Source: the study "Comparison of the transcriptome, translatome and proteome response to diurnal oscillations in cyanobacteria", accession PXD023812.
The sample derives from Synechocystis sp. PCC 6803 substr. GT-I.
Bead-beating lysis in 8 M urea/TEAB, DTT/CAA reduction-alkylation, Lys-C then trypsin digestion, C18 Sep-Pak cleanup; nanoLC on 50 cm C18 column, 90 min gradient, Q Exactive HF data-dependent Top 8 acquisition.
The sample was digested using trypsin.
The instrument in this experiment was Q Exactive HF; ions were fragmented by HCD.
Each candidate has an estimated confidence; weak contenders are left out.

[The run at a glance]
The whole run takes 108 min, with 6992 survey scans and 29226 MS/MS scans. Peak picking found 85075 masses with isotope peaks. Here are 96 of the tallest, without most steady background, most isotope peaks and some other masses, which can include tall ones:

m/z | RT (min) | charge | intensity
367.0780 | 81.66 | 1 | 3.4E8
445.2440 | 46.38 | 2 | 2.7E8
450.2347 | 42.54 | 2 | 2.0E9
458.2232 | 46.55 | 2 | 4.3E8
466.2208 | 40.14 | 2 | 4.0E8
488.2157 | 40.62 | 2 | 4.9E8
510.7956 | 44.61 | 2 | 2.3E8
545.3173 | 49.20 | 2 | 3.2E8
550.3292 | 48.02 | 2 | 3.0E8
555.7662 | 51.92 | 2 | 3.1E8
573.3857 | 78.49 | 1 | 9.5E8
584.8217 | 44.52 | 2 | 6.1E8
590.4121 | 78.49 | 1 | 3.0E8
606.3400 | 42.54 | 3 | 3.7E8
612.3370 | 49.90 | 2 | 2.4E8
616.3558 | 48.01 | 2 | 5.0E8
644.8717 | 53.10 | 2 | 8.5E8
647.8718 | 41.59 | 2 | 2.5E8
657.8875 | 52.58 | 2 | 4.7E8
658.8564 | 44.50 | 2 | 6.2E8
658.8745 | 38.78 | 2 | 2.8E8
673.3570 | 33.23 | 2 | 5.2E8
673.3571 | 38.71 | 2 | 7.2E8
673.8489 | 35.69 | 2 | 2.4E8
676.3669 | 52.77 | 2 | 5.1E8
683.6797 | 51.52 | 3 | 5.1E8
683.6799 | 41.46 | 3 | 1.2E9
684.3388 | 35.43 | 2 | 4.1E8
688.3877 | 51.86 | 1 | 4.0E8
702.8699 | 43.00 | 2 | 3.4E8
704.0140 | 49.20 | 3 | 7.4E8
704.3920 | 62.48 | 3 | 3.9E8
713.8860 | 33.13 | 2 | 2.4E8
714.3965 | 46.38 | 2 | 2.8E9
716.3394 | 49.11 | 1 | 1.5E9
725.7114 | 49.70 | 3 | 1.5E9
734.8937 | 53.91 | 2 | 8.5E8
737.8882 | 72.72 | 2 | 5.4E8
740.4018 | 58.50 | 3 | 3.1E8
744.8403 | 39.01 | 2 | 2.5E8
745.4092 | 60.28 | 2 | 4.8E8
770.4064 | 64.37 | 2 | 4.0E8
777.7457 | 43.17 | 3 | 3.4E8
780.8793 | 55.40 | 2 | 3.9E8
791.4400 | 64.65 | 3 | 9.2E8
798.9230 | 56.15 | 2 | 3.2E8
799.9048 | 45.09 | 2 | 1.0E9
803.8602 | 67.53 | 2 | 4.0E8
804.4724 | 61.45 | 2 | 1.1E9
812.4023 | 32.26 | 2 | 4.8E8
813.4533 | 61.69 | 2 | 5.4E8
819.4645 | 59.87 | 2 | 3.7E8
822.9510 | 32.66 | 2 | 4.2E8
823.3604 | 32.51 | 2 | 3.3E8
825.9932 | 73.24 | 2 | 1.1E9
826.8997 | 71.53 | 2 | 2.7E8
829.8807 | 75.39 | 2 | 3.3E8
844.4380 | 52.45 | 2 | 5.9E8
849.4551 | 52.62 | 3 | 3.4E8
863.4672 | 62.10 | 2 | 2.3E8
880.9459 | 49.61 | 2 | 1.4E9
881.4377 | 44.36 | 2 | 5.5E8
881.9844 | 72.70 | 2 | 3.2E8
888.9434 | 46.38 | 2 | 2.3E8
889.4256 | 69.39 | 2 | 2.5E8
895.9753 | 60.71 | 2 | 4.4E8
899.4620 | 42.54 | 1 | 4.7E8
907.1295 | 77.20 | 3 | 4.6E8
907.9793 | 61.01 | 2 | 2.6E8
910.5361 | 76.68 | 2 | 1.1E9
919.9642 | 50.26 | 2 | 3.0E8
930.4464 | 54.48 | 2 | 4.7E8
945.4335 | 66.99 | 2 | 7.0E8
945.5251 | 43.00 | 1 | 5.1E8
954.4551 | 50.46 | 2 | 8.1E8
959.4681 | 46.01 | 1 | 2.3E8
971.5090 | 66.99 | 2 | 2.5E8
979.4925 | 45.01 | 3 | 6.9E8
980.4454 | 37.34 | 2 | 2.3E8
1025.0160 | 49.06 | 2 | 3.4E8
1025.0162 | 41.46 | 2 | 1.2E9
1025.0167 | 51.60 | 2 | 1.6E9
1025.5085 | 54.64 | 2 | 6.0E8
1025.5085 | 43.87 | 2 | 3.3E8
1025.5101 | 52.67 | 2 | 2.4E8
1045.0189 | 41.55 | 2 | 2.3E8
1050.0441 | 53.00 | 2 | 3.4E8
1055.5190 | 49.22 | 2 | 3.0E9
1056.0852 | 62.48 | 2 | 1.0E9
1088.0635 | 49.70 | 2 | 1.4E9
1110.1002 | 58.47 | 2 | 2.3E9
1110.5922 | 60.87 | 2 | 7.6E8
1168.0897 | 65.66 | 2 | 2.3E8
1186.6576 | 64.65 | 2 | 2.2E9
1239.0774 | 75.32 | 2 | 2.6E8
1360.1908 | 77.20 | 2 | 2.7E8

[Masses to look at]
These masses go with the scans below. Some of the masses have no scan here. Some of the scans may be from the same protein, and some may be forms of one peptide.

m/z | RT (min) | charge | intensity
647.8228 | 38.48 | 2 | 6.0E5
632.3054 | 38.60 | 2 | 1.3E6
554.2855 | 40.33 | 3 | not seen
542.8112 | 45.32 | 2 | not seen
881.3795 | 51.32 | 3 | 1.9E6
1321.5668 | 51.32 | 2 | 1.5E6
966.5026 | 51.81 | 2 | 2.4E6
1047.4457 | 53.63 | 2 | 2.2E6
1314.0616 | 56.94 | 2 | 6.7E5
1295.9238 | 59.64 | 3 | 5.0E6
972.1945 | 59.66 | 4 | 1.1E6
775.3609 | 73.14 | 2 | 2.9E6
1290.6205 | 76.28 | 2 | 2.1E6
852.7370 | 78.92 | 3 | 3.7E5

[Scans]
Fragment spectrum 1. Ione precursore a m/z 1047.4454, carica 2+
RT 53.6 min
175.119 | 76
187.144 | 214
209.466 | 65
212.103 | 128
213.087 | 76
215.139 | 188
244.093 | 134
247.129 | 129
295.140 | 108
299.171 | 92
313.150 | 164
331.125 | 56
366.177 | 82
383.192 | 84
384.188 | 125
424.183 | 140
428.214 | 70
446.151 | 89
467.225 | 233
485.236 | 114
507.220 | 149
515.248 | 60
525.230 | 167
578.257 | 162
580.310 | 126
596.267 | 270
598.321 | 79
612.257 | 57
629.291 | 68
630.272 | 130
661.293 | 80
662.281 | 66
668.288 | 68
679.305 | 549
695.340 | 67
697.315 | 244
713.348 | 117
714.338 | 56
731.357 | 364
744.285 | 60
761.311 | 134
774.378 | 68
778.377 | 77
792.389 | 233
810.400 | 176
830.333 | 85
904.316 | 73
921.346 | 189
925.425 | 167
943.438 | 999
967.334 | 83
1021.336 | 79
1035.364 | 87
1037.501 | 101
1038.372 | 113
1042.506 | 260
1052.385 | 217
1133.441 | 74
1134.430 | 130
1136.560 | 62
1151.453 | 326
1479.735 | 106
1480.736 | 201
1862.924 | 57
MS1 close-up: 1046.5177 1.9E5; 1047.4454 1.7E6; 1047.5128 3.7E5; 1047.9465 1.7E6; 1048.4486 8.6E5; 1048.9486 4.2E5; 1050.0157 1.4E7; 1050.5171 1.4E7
Shortlist:
1. AINESDMC[+57.0215]MVPDPNTATID | 99%
What each peak is: 943.438 = y9, 731.357 = y7, 1151.453 = b10, 596.267 = internal PDPNTA, 1042.506 = y10, 1052.385 = b9, 187.144 = internal TI-CO, 921.346 = b8, 215.139 = internal TI, 925.425 = y9-H2O, 525.230 = internal PDPNT, 313.150 = internal PNT, 424.183 = internal PDPN, 761.311 = b7, 244.093 = internal NE, 1134.430 = b10-NH3, 630.272 = b6, 247.129 = y2, 212.103 = internal PN, 384.188 = internal PNTA, 713.348 = y7-H2O, 485.236 = internal PNTAT, 295.140 = internal PNT-H2O, 299.171 = b3, 446.151 = internal NESD, 1035.364 = b9-NH3, 598.321 = internal PNTATI, 213.087 = internal PD, 1133.441 = b10-H2O, 904.316 = b8-NH3, 428.214 = b4, 515.248 = b5, 744.285 = b7-NH3, 612.257 = b6-H2O, 331.125 = internal NES

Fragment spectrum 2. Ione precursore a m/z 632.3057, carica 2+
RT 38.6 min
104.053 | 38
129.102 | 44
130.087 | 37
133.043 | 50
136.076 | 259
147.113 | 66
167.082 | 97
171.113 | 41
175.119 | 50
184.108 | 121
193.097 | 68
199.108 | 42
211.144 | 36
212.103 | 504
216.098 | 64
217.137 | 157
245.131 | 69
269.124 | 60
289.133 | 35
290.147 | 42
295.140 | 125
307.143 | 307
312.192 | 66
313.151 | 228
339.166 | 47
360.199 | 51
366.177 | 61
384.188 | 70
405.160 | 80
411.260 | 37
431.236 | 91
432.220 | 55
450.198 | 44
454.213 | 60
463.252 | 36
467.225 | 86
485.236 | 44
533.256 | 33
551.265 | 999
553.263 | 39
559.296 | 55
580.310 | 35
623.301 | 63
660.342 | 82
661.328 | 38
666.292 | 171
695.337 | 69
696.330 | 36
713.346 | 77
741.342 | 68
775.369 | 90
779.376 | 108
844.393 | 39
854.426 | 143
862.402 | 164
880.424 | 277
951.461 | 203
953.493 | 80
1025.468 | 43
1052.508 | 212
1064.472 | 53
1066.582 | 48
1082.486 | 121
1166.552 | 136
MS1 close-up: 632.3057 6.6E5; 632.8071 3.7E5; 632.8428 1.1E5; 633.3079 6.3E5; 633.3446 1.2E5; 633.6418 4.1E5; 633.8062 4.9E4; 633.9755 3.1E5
Shortlist:
1. PNTATIDPFC[+57.0215]K | 99%
What each peak is: 551.265 = y4, 212.103 = b2, 307.143 = y2, 880.424 = y7, 313.151 = b3, 1052.508 = y9, 951.461 = y8, 666.292 = y5, 1166.552 = y10, 295.140 = b3-H2O, 184.108 = a2, 779.376 = y6, 467.225 = b5-H2O, 405.160 = internal PFC[+57.0215], 713.346 = b7, 384.188 = b4, 695.337 = b7-H2O, 147.113 = y1, 216.098 = internal NT, 623.301 = precursor-H2O++, 366.177 = b4-H2O, 454.213 = y3, 133.043 = imm C(cam), 129.102 = y1-H2O, 485.236 = b5, 130.087 = y1-NH3, 580.310 = b6-H2O, 289.133 = y2-H2O, 533.256 = y4-H2O

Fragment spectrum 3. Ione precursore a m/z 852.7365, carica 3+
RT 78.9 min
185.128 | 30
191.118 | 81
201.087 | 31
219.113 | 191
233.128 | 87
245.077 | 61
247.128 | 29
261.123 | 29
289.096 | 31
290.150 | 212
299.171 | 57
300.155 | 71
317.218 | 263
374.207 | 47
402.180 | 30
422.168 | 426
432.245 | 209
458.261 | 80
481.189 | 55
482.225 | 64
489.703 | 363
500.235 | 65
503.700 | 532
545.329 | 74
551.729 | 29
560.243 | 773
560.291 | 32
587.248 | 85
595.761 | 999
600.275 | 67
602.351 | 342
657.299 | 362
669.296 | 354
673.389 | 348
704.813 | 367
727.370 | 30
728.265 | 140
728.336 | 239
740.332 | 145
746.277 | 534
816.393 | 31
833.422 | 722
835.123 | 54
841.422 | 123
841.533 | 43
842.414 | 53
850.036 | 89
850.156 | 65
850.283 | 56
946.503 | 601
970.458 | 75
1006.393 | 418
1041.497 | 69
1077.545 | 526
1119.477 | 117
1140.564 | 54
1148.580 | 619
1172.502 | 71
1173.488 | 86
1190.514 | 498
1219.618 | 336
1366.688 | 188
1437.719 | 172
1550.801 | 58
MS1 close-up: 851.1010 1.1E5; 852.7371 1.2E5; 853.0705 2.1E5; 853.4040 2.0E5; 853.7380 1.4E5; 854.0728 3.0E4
Shortlist:
1. C[+57.0215]PDATSNPYLAFAAMLC[+57.0215]AGIDGIK | 95%
What each peak is: 833.422 = y8, 1148.580 = y11, 946.503 = y9, 746.277 = b7, 1077.545 = y10, 1190.514 = b11, 1006.393 = b9, 673.389 = y7, 602.351 = y6, 1219.618 = y12, 317.218 = y3, 290.150 = internal AFA, 432.245 = y4, 219.113 = internal AF, 1366.688 = y13, 1437.719 = y14, 728.265 = b7-H2O, 1119.477 = b10, 233.128 = internal PY-CO, 1173.488 = b11-NH3, 191.118 = internal AF-CO, 545.329 = y5, 1172.502 = b11-H2O, 1550.801 = y15, 374.207 = internal PYL, 289.096 = internal C[+57.0215]AG, 816.393 = y8-NH3, 185.128 = internal LA, 402.180 = internal LC[+57.0215]AG, 261.123 = internal PY

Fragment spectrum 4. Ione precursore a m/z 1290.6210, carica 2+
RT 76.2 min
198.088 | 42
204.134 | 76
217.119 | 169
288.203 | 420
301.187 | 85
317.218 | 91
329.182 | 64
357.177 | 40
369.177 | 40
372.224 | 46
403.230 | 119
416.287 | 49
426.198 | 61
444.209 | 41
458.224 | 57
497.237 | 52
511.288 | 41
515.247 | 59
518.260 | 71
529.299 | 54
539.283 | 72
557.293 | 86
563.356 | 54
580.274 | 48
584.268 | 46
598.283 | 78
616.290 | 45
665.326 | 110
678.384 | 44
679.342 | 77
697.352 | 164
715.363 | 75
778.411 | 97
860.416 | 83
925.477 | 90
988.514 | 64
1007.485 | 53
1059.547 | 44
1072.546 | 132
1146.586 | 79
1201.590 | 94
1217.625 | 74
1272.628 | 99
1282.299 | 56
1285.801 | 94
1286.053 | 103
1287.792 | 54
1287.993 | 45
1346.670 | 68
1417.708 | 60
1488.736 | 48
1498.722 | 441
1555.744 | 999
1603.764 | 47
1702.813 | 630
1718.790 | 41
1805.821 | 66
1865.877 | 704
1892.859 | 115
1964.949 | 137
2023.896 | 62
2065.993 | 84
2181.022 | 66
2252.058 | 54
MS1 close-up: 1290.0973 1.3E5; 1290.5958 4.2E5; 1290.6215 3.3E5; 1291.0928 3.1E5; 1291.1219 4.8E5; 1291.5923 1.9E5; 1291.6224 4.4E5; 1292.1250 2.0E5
Shortlist:
1. GTGIADTVYFGPEAEFFLFDDIR | 99%
What each peak is: 1555.744 = y13, 1865.877 = y15, 1702.813 = y14, 1498.722 = y12, 288.203 = y2, 697.352 = b8-H2O, 1964.949 = y16, 1072.546 = y8, 403.230 = y3, 665.326 = y5, 1272.628 = y10, 778.411 = y6, 1201.590 = y9, 925.477 = y7, 301.187 = a4, 2065.993 = y17, 860.416 = b9-H2O, 598.283 = b7-H2O, 715.363 = b8, 518.260 = y4, 2181.022 = y18, 329.182 = b4, 515.247 = b6, 2252.058 = y19, 1007.485 = b10-H2O, 497.237 = b6-H2O, 616.290 = b7, 198.088 = b3-H2O, 357.177 = internal GIAD
Probably co-isolated: EVASGLMSSDDAAEASAYFDFVIGK/2 at m/z 1290.59, with 204.134 = y2, 317.218 = y3, 416.287 = y4, 444.209 = b5, 557.293 = b6, 563.356 = y5, 678.384 = y6, 988.514 = y8, 1059.547 = y9, 1146.586 = y10, 1217.625 = y11, 1346.670 = y12, 1417.708 = y13, 1488.736 = y14, 1603.764 = y15, 1718.790 = y16, 1805.821 = y17, 1892.859 = y18, 2023.896 = y19

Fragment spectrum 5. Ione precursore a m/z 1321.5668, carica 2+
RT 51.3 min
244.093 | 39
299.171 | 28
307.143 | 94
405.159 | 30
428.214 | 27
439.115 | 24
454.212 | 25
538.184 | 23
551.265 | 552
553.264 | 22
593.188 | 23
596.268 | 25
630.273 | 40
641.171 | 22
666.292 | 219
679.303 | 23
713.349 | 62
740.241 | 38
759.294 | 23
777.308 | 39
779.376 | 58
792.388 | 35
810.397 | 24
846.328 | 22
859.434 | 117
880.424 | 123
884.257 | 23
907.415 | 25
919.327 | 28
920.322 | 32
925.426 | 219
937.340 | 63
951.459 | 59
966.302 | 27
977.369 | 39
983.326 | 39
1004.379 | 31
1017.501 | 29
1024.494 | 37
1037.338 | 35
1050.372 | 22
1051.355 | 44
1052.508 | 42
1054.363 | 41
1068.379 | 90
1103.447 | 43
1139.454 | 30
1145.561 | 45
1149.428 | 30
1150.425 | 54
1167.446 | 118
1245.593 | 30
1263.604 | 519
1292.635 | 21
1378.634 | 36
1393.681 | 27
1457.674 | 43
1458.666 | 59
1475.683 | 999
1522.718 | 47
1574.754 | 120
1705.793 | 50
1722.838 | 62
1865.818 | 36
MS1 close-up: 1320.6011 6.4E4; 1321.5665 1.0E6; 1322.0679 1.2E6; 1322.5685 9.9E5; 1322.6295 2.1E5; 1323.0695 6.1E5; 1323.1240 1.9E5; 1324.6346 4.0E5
Relative to scan 1, this peptide measures about 548.24 Da heavier. Shared peaks include scan 1's b3, b4 and b6.
Shortlist:
1. AINESDM[+15.9949]C[+57.0215]MVPDPNTATIDPFC[+57.0215]K | 99%
What each peak is: 1475.683 = y13, 551.265 = y4, 1263.604 = y11, 666.292 = y5, 880.424 = y7, 1574.754 = y14, 1167.446 = b10, 307.143 = y2, 1068.379 = b9, 937.340 = b8, 1458.666 = y13-NH3, 951.459 = y8, 779.376 = y6, 1150.425 = b10-NH3, 1705.793 = y15, 1051.355 = b9-NH3, 1103.447 = b10-CH4SO, 1457.674 = y13-H2O, 1052.508 = y9, 630.273 = b6, 777.308 = b7, 244.093 = internal NE, 1378.634 = y12, 1865.818 = y16, 920.322 = b8-H2O isotope, 1004.379 = b9-CH4SO, 405.159 = internal PFC[+57.0215], 1139.454 = a10, 1149.428 = b10-H2O, 1245.593 = y11-H2O, 299.171 = b3, 919.327 = b8-H2O, 428.214 = b4, 454.212 = y3, 596.268 = internal PDPNTA, 439.115 = internal M[+15.9949]C[+57.0215]M, 538.184 = internal M[+15.9949]C[+57.0215]MV, 759.294 = b7-H2O, 1050.372 = b9-H2O

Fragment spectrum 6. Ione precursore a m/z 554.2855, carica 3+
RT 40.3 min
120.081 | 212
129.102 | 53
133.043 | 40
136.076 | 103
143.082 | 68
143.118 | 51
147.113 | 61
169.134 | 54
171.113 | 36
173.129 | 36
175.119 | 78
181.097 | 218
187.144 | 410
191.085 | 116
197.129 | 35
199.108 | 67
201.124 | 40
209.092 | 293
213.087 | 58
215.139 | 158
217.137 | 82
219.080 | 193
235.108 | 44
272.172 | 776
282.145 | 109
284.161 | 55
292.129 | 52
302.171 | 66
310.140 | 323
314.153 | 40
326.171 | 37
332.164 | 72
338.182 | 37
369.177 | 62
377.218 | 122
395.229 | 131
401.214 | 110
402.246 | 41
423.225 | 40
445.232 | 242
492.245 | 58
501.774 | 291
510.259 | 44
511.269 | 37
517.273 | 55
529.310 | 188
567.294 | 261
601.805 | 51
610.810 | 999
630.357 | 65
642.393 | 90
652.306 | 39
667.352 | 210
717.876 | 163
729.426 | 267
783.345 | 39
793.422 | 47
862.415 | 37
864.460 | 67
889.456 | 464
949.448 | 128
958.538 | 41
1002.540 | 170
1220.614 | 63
Shortlist:
1. EPTLSMIC[+57.0215]SIKEPR | 99%
What each peak is: 610.810 = y10++, 272.172 = y2, 889.456 = y7, 187.144 = internal TL-CO, 310.140 = b3-H2O, 209.092 = b2-H2O, 501.774 = y8++, 729.426 = y6, 567.294 = y9++, 445.232 = y7++, 667.352 = y11++, 219.080 = internal SM, 529.310 = y4, 1002.540 = y8, 717.876 = y12++, 215.139 = internal TL, 191.085 = internal SM-CO, 401.214 = y3, 642.393 = y5, 175.119 = y1, 332.164 = internal LSM, 199.108 = a2, 302.171 = internal TLS, 1220.614 = y10, 284.161 = internal TLS-H2O, 601.805 = y10-H2O++, 510.259 = b5-H2O, 423.225 = b4-H2O, 314.153 = internal LSM-H2O, 133.043 = imm C(cam), 201.124 = internal LS, 511.269 = y13+++, 173.129 = internal LS-CO, 197.129 = internal TL-H2O

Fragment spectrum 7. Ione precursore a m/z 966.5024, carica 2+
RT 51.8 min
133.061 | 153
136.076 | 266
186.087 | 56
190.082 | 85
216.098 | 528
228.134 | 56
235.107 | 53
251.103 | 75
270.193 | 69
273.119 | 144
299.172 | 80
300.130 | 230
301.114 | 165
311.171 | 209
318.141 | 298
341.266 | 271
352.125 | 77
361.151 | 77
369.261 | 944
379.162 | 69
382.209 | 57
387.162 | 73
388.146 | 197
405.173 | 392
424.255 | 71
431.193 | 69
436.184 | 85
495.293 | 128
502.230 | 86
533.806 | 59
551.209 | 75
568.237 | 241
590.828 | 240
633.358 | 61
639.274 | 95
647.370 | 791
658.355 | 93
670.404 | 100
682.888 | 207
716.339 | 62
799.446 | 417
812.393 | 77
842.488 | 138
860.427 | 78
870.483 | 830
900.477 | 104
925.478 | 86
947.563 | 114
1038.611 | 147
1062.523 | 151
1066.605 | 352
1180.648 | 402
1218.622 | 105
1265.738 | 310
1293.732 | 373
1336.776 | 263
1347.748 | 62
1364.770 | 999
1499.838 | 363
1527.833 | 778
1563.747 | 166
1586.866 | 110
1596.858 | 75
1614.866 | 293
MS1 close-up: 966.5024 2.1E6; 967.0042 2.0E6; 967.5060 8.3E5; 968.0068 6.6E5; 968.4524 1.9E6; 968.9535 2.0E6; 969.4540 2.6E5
Shortlist:
1. RLVPGFEAPVNLAYSQGN | 99%
What each peak is: 1364.770 = b13, 369.261 = b3, 870.483 = b8, 647.370 = b12++, 1527.833 = b14, 216.098 = internal SQ, 799.446 = b7, 1180.648 = b11, 405.173 = y4, 1293.732 = b12, 1499.838 = a14, 1066.605 = b10, 1265.738 = a12, 318.141 = y3, 1614.866 = b15, 341.266 = a3, 136.076 = imm Y, 1336.776 = a13, 568.237 = y5, 590.828 = b11++, 300.130 = y3-H2O, 311.171 = internal PVN, 682.888 = b13++, 388.146 = y4-NH3, 1563.747 = y15, 301.114 = y3-NH3, 133.061 = y1, 1062.523 = y10, 1038.611 = a10, 273.119 = internal SQG, 842.488 = a8, 495.293 = internal PVNLA, 1586.866 = a15, 900.477 = b17++, 670.404 = b6, 639.274 = y6, 658.355 = internal PVNLAY, 502.230 = internal PGFEA, 190.082 = y2, 436.184 = internal YSQG, 299.172 = internal NLA, 361.151 = internal YSQ-H2O, 1596.858 = b15-H2O, 251.103 = internal YS, 551.209 = y5-NH3, 387.162 = y4-H2O, 424.255 = internal PVNL, 379.162 = internal YSQ, 270.193 = b2, 431.193 = internal PGFE, 1347.748 = b13-NH3, 533.806 = b10++, 382.209 = internal APVN, 186.087 = internal QG, 228.134 = internal NL, 235.107 = internal AY

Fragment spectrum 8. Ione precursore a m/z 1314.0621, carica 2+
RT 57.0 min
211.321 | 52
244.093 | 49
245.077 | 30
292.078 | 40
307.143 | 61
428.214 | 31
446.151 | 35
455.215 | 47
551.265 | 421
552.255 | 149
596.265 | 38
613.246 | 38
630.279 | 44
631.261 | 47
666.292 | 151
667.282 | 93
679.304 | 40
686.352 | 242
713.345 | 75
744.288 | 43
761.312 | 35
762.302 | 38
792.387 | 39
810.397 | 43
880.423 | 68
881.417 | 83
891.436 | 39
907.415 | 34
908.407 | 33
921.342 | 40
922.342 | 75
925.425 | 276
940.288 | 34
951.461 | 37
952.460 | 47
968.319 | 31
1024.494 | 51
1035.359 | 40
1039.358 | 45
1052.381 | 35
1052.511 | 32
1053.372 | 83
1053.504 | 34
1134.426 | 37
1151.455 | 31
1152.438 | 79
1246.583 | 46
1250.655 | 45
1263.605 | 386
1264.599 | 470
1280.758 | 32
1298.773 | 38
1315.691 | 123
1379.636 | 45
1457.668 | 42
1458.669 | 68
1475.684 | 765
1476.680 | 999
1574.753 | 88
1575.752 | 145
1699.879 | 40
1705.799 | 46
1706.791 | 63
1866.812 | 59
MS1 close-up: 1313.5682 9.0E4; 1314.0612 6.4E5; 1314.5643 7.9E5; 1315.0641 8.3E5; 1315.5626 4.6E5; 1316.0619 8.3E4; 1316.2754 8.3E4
Shortlist:
1. AINESDMC[+57.0215]MVPDPN[+0.9840]TATIDPFC[+57.0215]K | 20%
2. AIN[+0.9840]ESDMC[+57.0215]MVPDPNTATIDPFC[+57.0215]K | 15%
What each peak is for the leading candidate: 1476.680 = y13, 1264.599 = y11, 551.265 = y4, 666.292 = y5, 1575.752 = y14, 880.423 = y7, 1458.669 = y13-H2O, 1706.791 = y15, 307.143 = y2, 1866.812 = y16, 244.093 = internal NE, 1246.583 = y11-H2O, 1379.636 = y12, 630.279 = b6, 744.288 = b7-NH3, 921.342 = b8, 1035.359 = b9-NH3, 292.078 = internal MC[+57.0215], 613.246 = b6-NH3, 1134.426 = b10-NH3, 951.461 = y8, 761.312 = b7, 446.151 = internal NESD, 1052.381 = b9, 1052.511 = y9, 428.214 = b4, 1151.455 = b10

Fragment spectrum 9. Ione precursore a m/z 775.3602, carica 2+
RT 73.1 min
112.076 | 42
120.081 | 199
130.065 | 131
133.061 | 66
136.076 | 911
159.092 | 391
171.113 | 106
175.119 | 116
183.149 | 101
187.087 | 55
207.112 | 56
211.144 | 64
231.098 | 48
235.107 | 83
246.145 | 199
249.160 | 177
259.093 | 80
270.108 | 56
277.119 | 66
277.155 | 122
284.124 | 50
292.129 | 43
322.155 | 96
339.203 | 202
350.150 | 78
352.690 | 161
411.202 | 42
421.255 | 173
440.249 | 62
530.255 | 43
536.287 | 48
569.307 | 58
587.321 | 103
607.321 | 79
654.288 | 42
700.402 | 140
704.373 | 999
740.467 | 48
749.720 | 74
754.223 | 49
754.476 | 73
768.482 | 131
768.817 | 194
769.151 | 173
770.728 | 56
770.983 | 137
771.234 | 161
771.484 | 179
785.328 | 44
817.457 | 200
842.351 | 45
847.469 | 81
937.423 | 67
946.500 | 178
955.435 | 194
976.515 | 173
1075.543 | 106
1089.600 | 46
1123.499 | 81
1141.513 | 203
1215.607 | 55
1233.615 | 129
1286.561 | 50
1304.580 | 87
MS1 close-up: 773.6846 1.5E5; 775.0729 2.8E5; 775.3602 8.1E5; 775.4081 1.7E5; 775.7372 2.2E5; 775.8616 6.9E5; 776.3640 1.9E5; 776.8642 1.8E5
Shortlist:
1. YAGFSQMGLWYIGG | 99%
What each peak is: 136.076 = imm Y, 159.092 = imm W, 1141.513 = b10, 246.145 = y3, 120.081 = imm F, 955.435 = b9, 1304.580 = b11, 235.107 = b2, 1123.499 = b10-H2O, 937.423 = b9-H2O, 133.061 = y2, 207.112 = a2, 1286.561 = b11-H2O, 842.351 = b8, 785.328 = b7, 292.129 = b3, 654.288 = b6

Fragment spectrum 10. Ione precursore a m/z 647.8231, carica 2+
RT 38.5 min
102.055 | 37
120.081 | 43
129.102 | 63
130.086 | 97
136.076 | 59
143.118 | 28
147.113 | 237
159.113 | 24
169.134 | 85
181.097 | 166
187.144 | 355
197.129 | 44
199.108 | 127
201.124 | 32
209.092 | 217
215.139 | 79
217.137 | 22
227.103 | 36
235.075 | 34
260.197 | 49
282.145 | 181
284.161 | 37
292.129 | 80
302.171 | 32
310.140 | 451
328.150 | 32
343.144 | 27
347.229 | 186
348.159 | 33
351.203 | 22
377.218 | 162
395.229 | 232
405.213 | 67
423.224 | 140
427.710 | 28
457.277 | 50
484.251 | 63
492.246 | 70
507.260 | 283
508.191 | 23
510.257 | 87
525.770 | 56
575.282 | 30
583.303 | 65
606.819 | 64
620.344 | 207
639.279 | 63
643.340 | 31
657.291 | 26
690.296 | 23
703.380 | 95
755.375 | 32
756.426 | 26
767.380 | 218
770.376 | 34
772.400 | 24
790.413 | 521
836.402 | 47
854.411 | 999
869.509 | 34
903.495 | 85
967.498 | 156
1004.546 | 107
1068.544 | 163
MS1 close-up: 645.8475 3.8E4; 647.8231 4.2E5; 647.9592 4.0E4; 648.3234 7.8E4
Compared with scan 6, this peptide measures about 366.20 Da lighter. Shifted by that mass, divided by the ion's charge: that scan's y10 to 854.411 (y7 here), y10++ to 427.710 (y7++ here), y11++ to 484.251 (y8++ here).
Shortlist:
1. EPTLSM[+15.9949]IC[+57.0215]SIK | 99%
What each peak is: 854.411 = y7, 790.413 = y7-CH4SO, 310.140 = b3-H2O, 187.144 = internal TL-CO, 507.260 = y4, 147.113 = y1, 767.380 = y6, 209.092 = b2-H2O, 620.344 = y5, 347.229 = y3, 1068.544 = y9, 967.498 = y8, 423.224 = b4-H2O, 199.108 = a2, 1004.546 = y9-CH4SO, 130.086 = y1-NH3, 703.380 = y6-CH4SO, 510.257 = b5-H2O, 903.495 = y8-CH4SO, 215.139 = internal TL, 583.303 = y10++, 484.251 = y8++, 129.102 = y1-H2O, 525.770 = y9-H2O++, 260.197 = y2, 836.402 = y7-H2O, 197.129 = internal TL-H2O, 284.161 = internal TLS-H2O, 102.055 = a1, 227.103 = b2, 770.376 = b7-H2O, 235.075 = internal SM[+15.9949], 348.159 = internal LSM[+15.9949], 328.150 = b3, 302.171 = internal TLS, 201.124 = internal LS, 427.710 = y7++, 657.291 = b6-H2O, 508.191 = internal SM[+15.9949]IC[+57.0215]

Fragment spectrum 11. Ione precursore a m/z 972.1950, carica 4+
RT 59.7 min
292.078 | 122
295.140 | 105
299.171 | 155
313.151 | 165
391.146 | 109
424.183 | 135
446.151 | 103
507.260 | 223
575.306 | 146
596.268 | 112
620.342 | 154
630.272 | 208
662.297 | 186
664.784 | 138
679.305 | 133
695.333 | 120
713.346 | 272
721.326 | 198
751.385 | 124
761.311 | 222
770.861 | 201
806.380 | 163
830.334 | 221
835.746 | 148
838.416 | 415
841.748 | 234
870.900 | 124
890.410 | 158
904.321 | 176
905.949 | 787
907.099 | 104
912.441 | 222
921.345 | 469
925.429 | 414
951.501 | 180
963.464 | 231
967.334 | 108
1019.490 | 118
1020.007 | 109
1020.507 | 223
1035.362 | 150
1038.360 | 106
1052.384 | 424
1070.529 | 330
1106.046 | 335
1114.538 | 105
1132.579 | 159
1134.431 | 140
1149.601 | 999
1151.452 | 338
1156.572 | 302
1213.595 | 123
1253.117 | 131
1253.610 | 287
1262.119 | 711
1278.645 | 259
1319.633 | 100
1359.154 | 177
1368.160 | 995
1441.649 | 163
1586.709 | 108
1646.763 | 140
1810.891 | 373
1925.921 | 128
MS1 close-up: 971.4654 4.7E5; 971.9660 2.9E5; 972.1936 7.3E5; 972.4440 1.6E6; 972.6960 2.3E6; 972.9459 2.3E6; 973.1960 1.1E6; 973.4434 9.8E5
Relative to scan 1, this peptide measures about 1791.87 Da heavier. Recurring here: that scan's b3, b6, b7, b8, b9 and b10.
Shortlist:
1. AINESDMC[+57.0215]MVPDPNTATIDPFC[+57.0215]KEPTLSMIC[+57.0215]SIK | 99%
What each peak is: 1149.601 = y10, 1368.160 = y24++, 905.949 = y15++, 1262.119 = y22++, 921.345 = b8, 1052.384 = b9, 838.416 = y7, 1810.891 = y15, 1151.452 = b10, 1106.046 = y19++, 1070.529 = y18++, 1156.572 = y20++, 1253.610 = y22-NH3++, 1278.645 = y11, 841.748 = y22+++, 963.464 = y16++, 1020.507 = y17++ isotope, 507.260 = y4, 761.311 = b7, 912.441 = y24+++, 630.272 = b6, 662.297 = internal PFC[+57.0215]KE, 951.501 = y8, 1359.154 = y24-H2O++, 904.321 = b8-NH3, 313.151 = internal PNT, 1132.579 = y10-NH3, 299.171 = b3, 620.342 = y5, 1035.362 = b9-NH3, 575.306 = y10++, 1134.431 = b10-NH3, 424.183 = internal PDPN, 1253.117 = y22-H2O++, 1925.921 = y16, 751.385 = y6, 1213.595 = y21++, 292.078 = internal MC[+57.0215], 596.268 = internal PDPNTA, 1020.007 = y17++, 391.146 = internal C[+57.0215]MV, 295.140 = internal PNT-H2O, 446.151 = internal NESD, 1319.633 = y23++

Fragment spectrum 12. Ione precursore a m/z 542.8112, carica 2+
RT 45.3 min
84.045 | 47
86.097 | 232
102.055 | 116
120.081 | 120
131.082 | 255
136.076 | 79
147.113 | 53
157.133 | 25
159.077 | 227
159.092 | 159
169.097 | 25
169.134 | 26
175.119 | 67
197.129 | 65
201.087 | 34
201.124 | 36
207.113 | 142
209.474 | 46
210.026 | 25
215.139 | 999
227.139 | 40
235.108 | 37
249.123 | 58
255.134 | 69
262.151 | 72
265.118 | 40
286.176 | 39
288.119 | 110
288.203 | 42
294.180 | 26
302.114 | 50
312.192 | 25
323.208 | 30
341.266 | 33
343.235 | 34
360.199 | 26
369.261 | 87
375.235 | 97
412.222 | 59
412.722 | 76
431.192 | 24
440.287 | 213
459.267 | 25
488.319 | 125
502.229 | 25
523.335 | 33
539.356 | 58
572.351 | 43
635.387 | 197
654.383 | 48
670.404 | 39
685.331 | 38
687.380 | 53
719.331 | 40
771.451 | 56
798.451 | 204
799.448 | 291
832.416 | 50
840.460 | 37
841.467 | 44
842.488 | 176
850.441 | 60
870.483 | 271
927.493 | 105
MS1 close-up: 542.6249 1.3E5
Relative to scan 7, the neutral mass is about 847.38 Da lighter. Recurring here: that scan's b3, b6, b7 and b8. Shifted by that mass: that scan's y10 to 215.139 (y2 here).
Shortlist:
1. RLVPGFEAPV | 98%
What each peak is: 215.139 = y2, 799.448 = b7, 870.483 = b8, 86.097 = imm L/I, 842.488 = a8, 120.081 = imm F, 102.055 = imm E, 369.261 = b3, 197.129 = y2-H2O, 771.451 = a7, 84.045 = imm E-H2O, 286.176 = y3, 670.404 = b6, 523.335 = b5, 341.266 = a3, 502.229 = internal PGFEA, 431.192 = internal PGFE

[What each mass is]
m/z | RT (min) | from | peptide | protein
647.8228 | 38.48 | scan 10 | EPTLSM[+15.9949]IC[+57.0215]SIK | glnA
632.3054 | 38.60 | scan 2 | PNTATIDPFC[+57.0215]K | glnA
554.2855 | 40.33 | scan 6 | EPTLSMIC[+57.0215]SIKEPR | glnA
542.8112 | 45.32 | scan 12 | RLVPGFEAPV | glnA
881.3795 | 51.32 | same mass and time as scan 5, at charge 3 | AINESDM[+15.9949]C[+57.0215]MVPDPNTATIDPFC[+57.0215]K | glnA
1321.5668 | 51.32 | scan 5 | AINESDM[+15.9949]C[+57.0215]MVPDPNTATIDPFC[+57.0215]K | glnA
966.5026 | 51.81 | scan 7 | RLVPGFEAPVNLAYSQGN | glnA
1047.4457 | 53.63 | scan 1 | AINESDMC[+57.0215]MVPDPNTATID | glnA
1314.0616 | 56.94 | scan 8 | AINESDMC[+57.0215]MVPDPN[+0.9840]TATIDPFC[+57.0215]K (only a guess) | glnA, if the peptide is right
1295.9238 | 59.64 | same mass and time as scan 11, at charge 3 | AINESDMC[+57.0215]MVPDPNTATIDPFC[+57.0215]KEPTLSMIC[+57.0215]SIK | glnA
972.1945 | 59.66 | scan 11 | AINESDMC[+57.0215]MVPDPNTATIDPFC[+57.0215]KEPTLSMIC[+57.0215]SIK | glnA
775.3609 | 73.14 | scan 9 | YAGFSQMGLWYIGG | glnA
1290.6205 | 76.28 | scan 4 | GTGIADTVYFGPEAEFFLFDDIR | glnA
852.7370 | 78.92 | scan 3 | C[+57.0215]PDATSNPYLAFAAMLC[+57.0215]AGIDGIK | glnA

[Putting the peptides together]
- Scans 1, 2, 3, 4, 5, 6, 7, 9, 10, 11 and 12: 11 peptides of Glutamine synthetase (glnA, P77961). These scans cover residues 62-98, 120-142, 290-303, 324-341 and 364-387 of its 473 residues. Scan 8 may belong here too.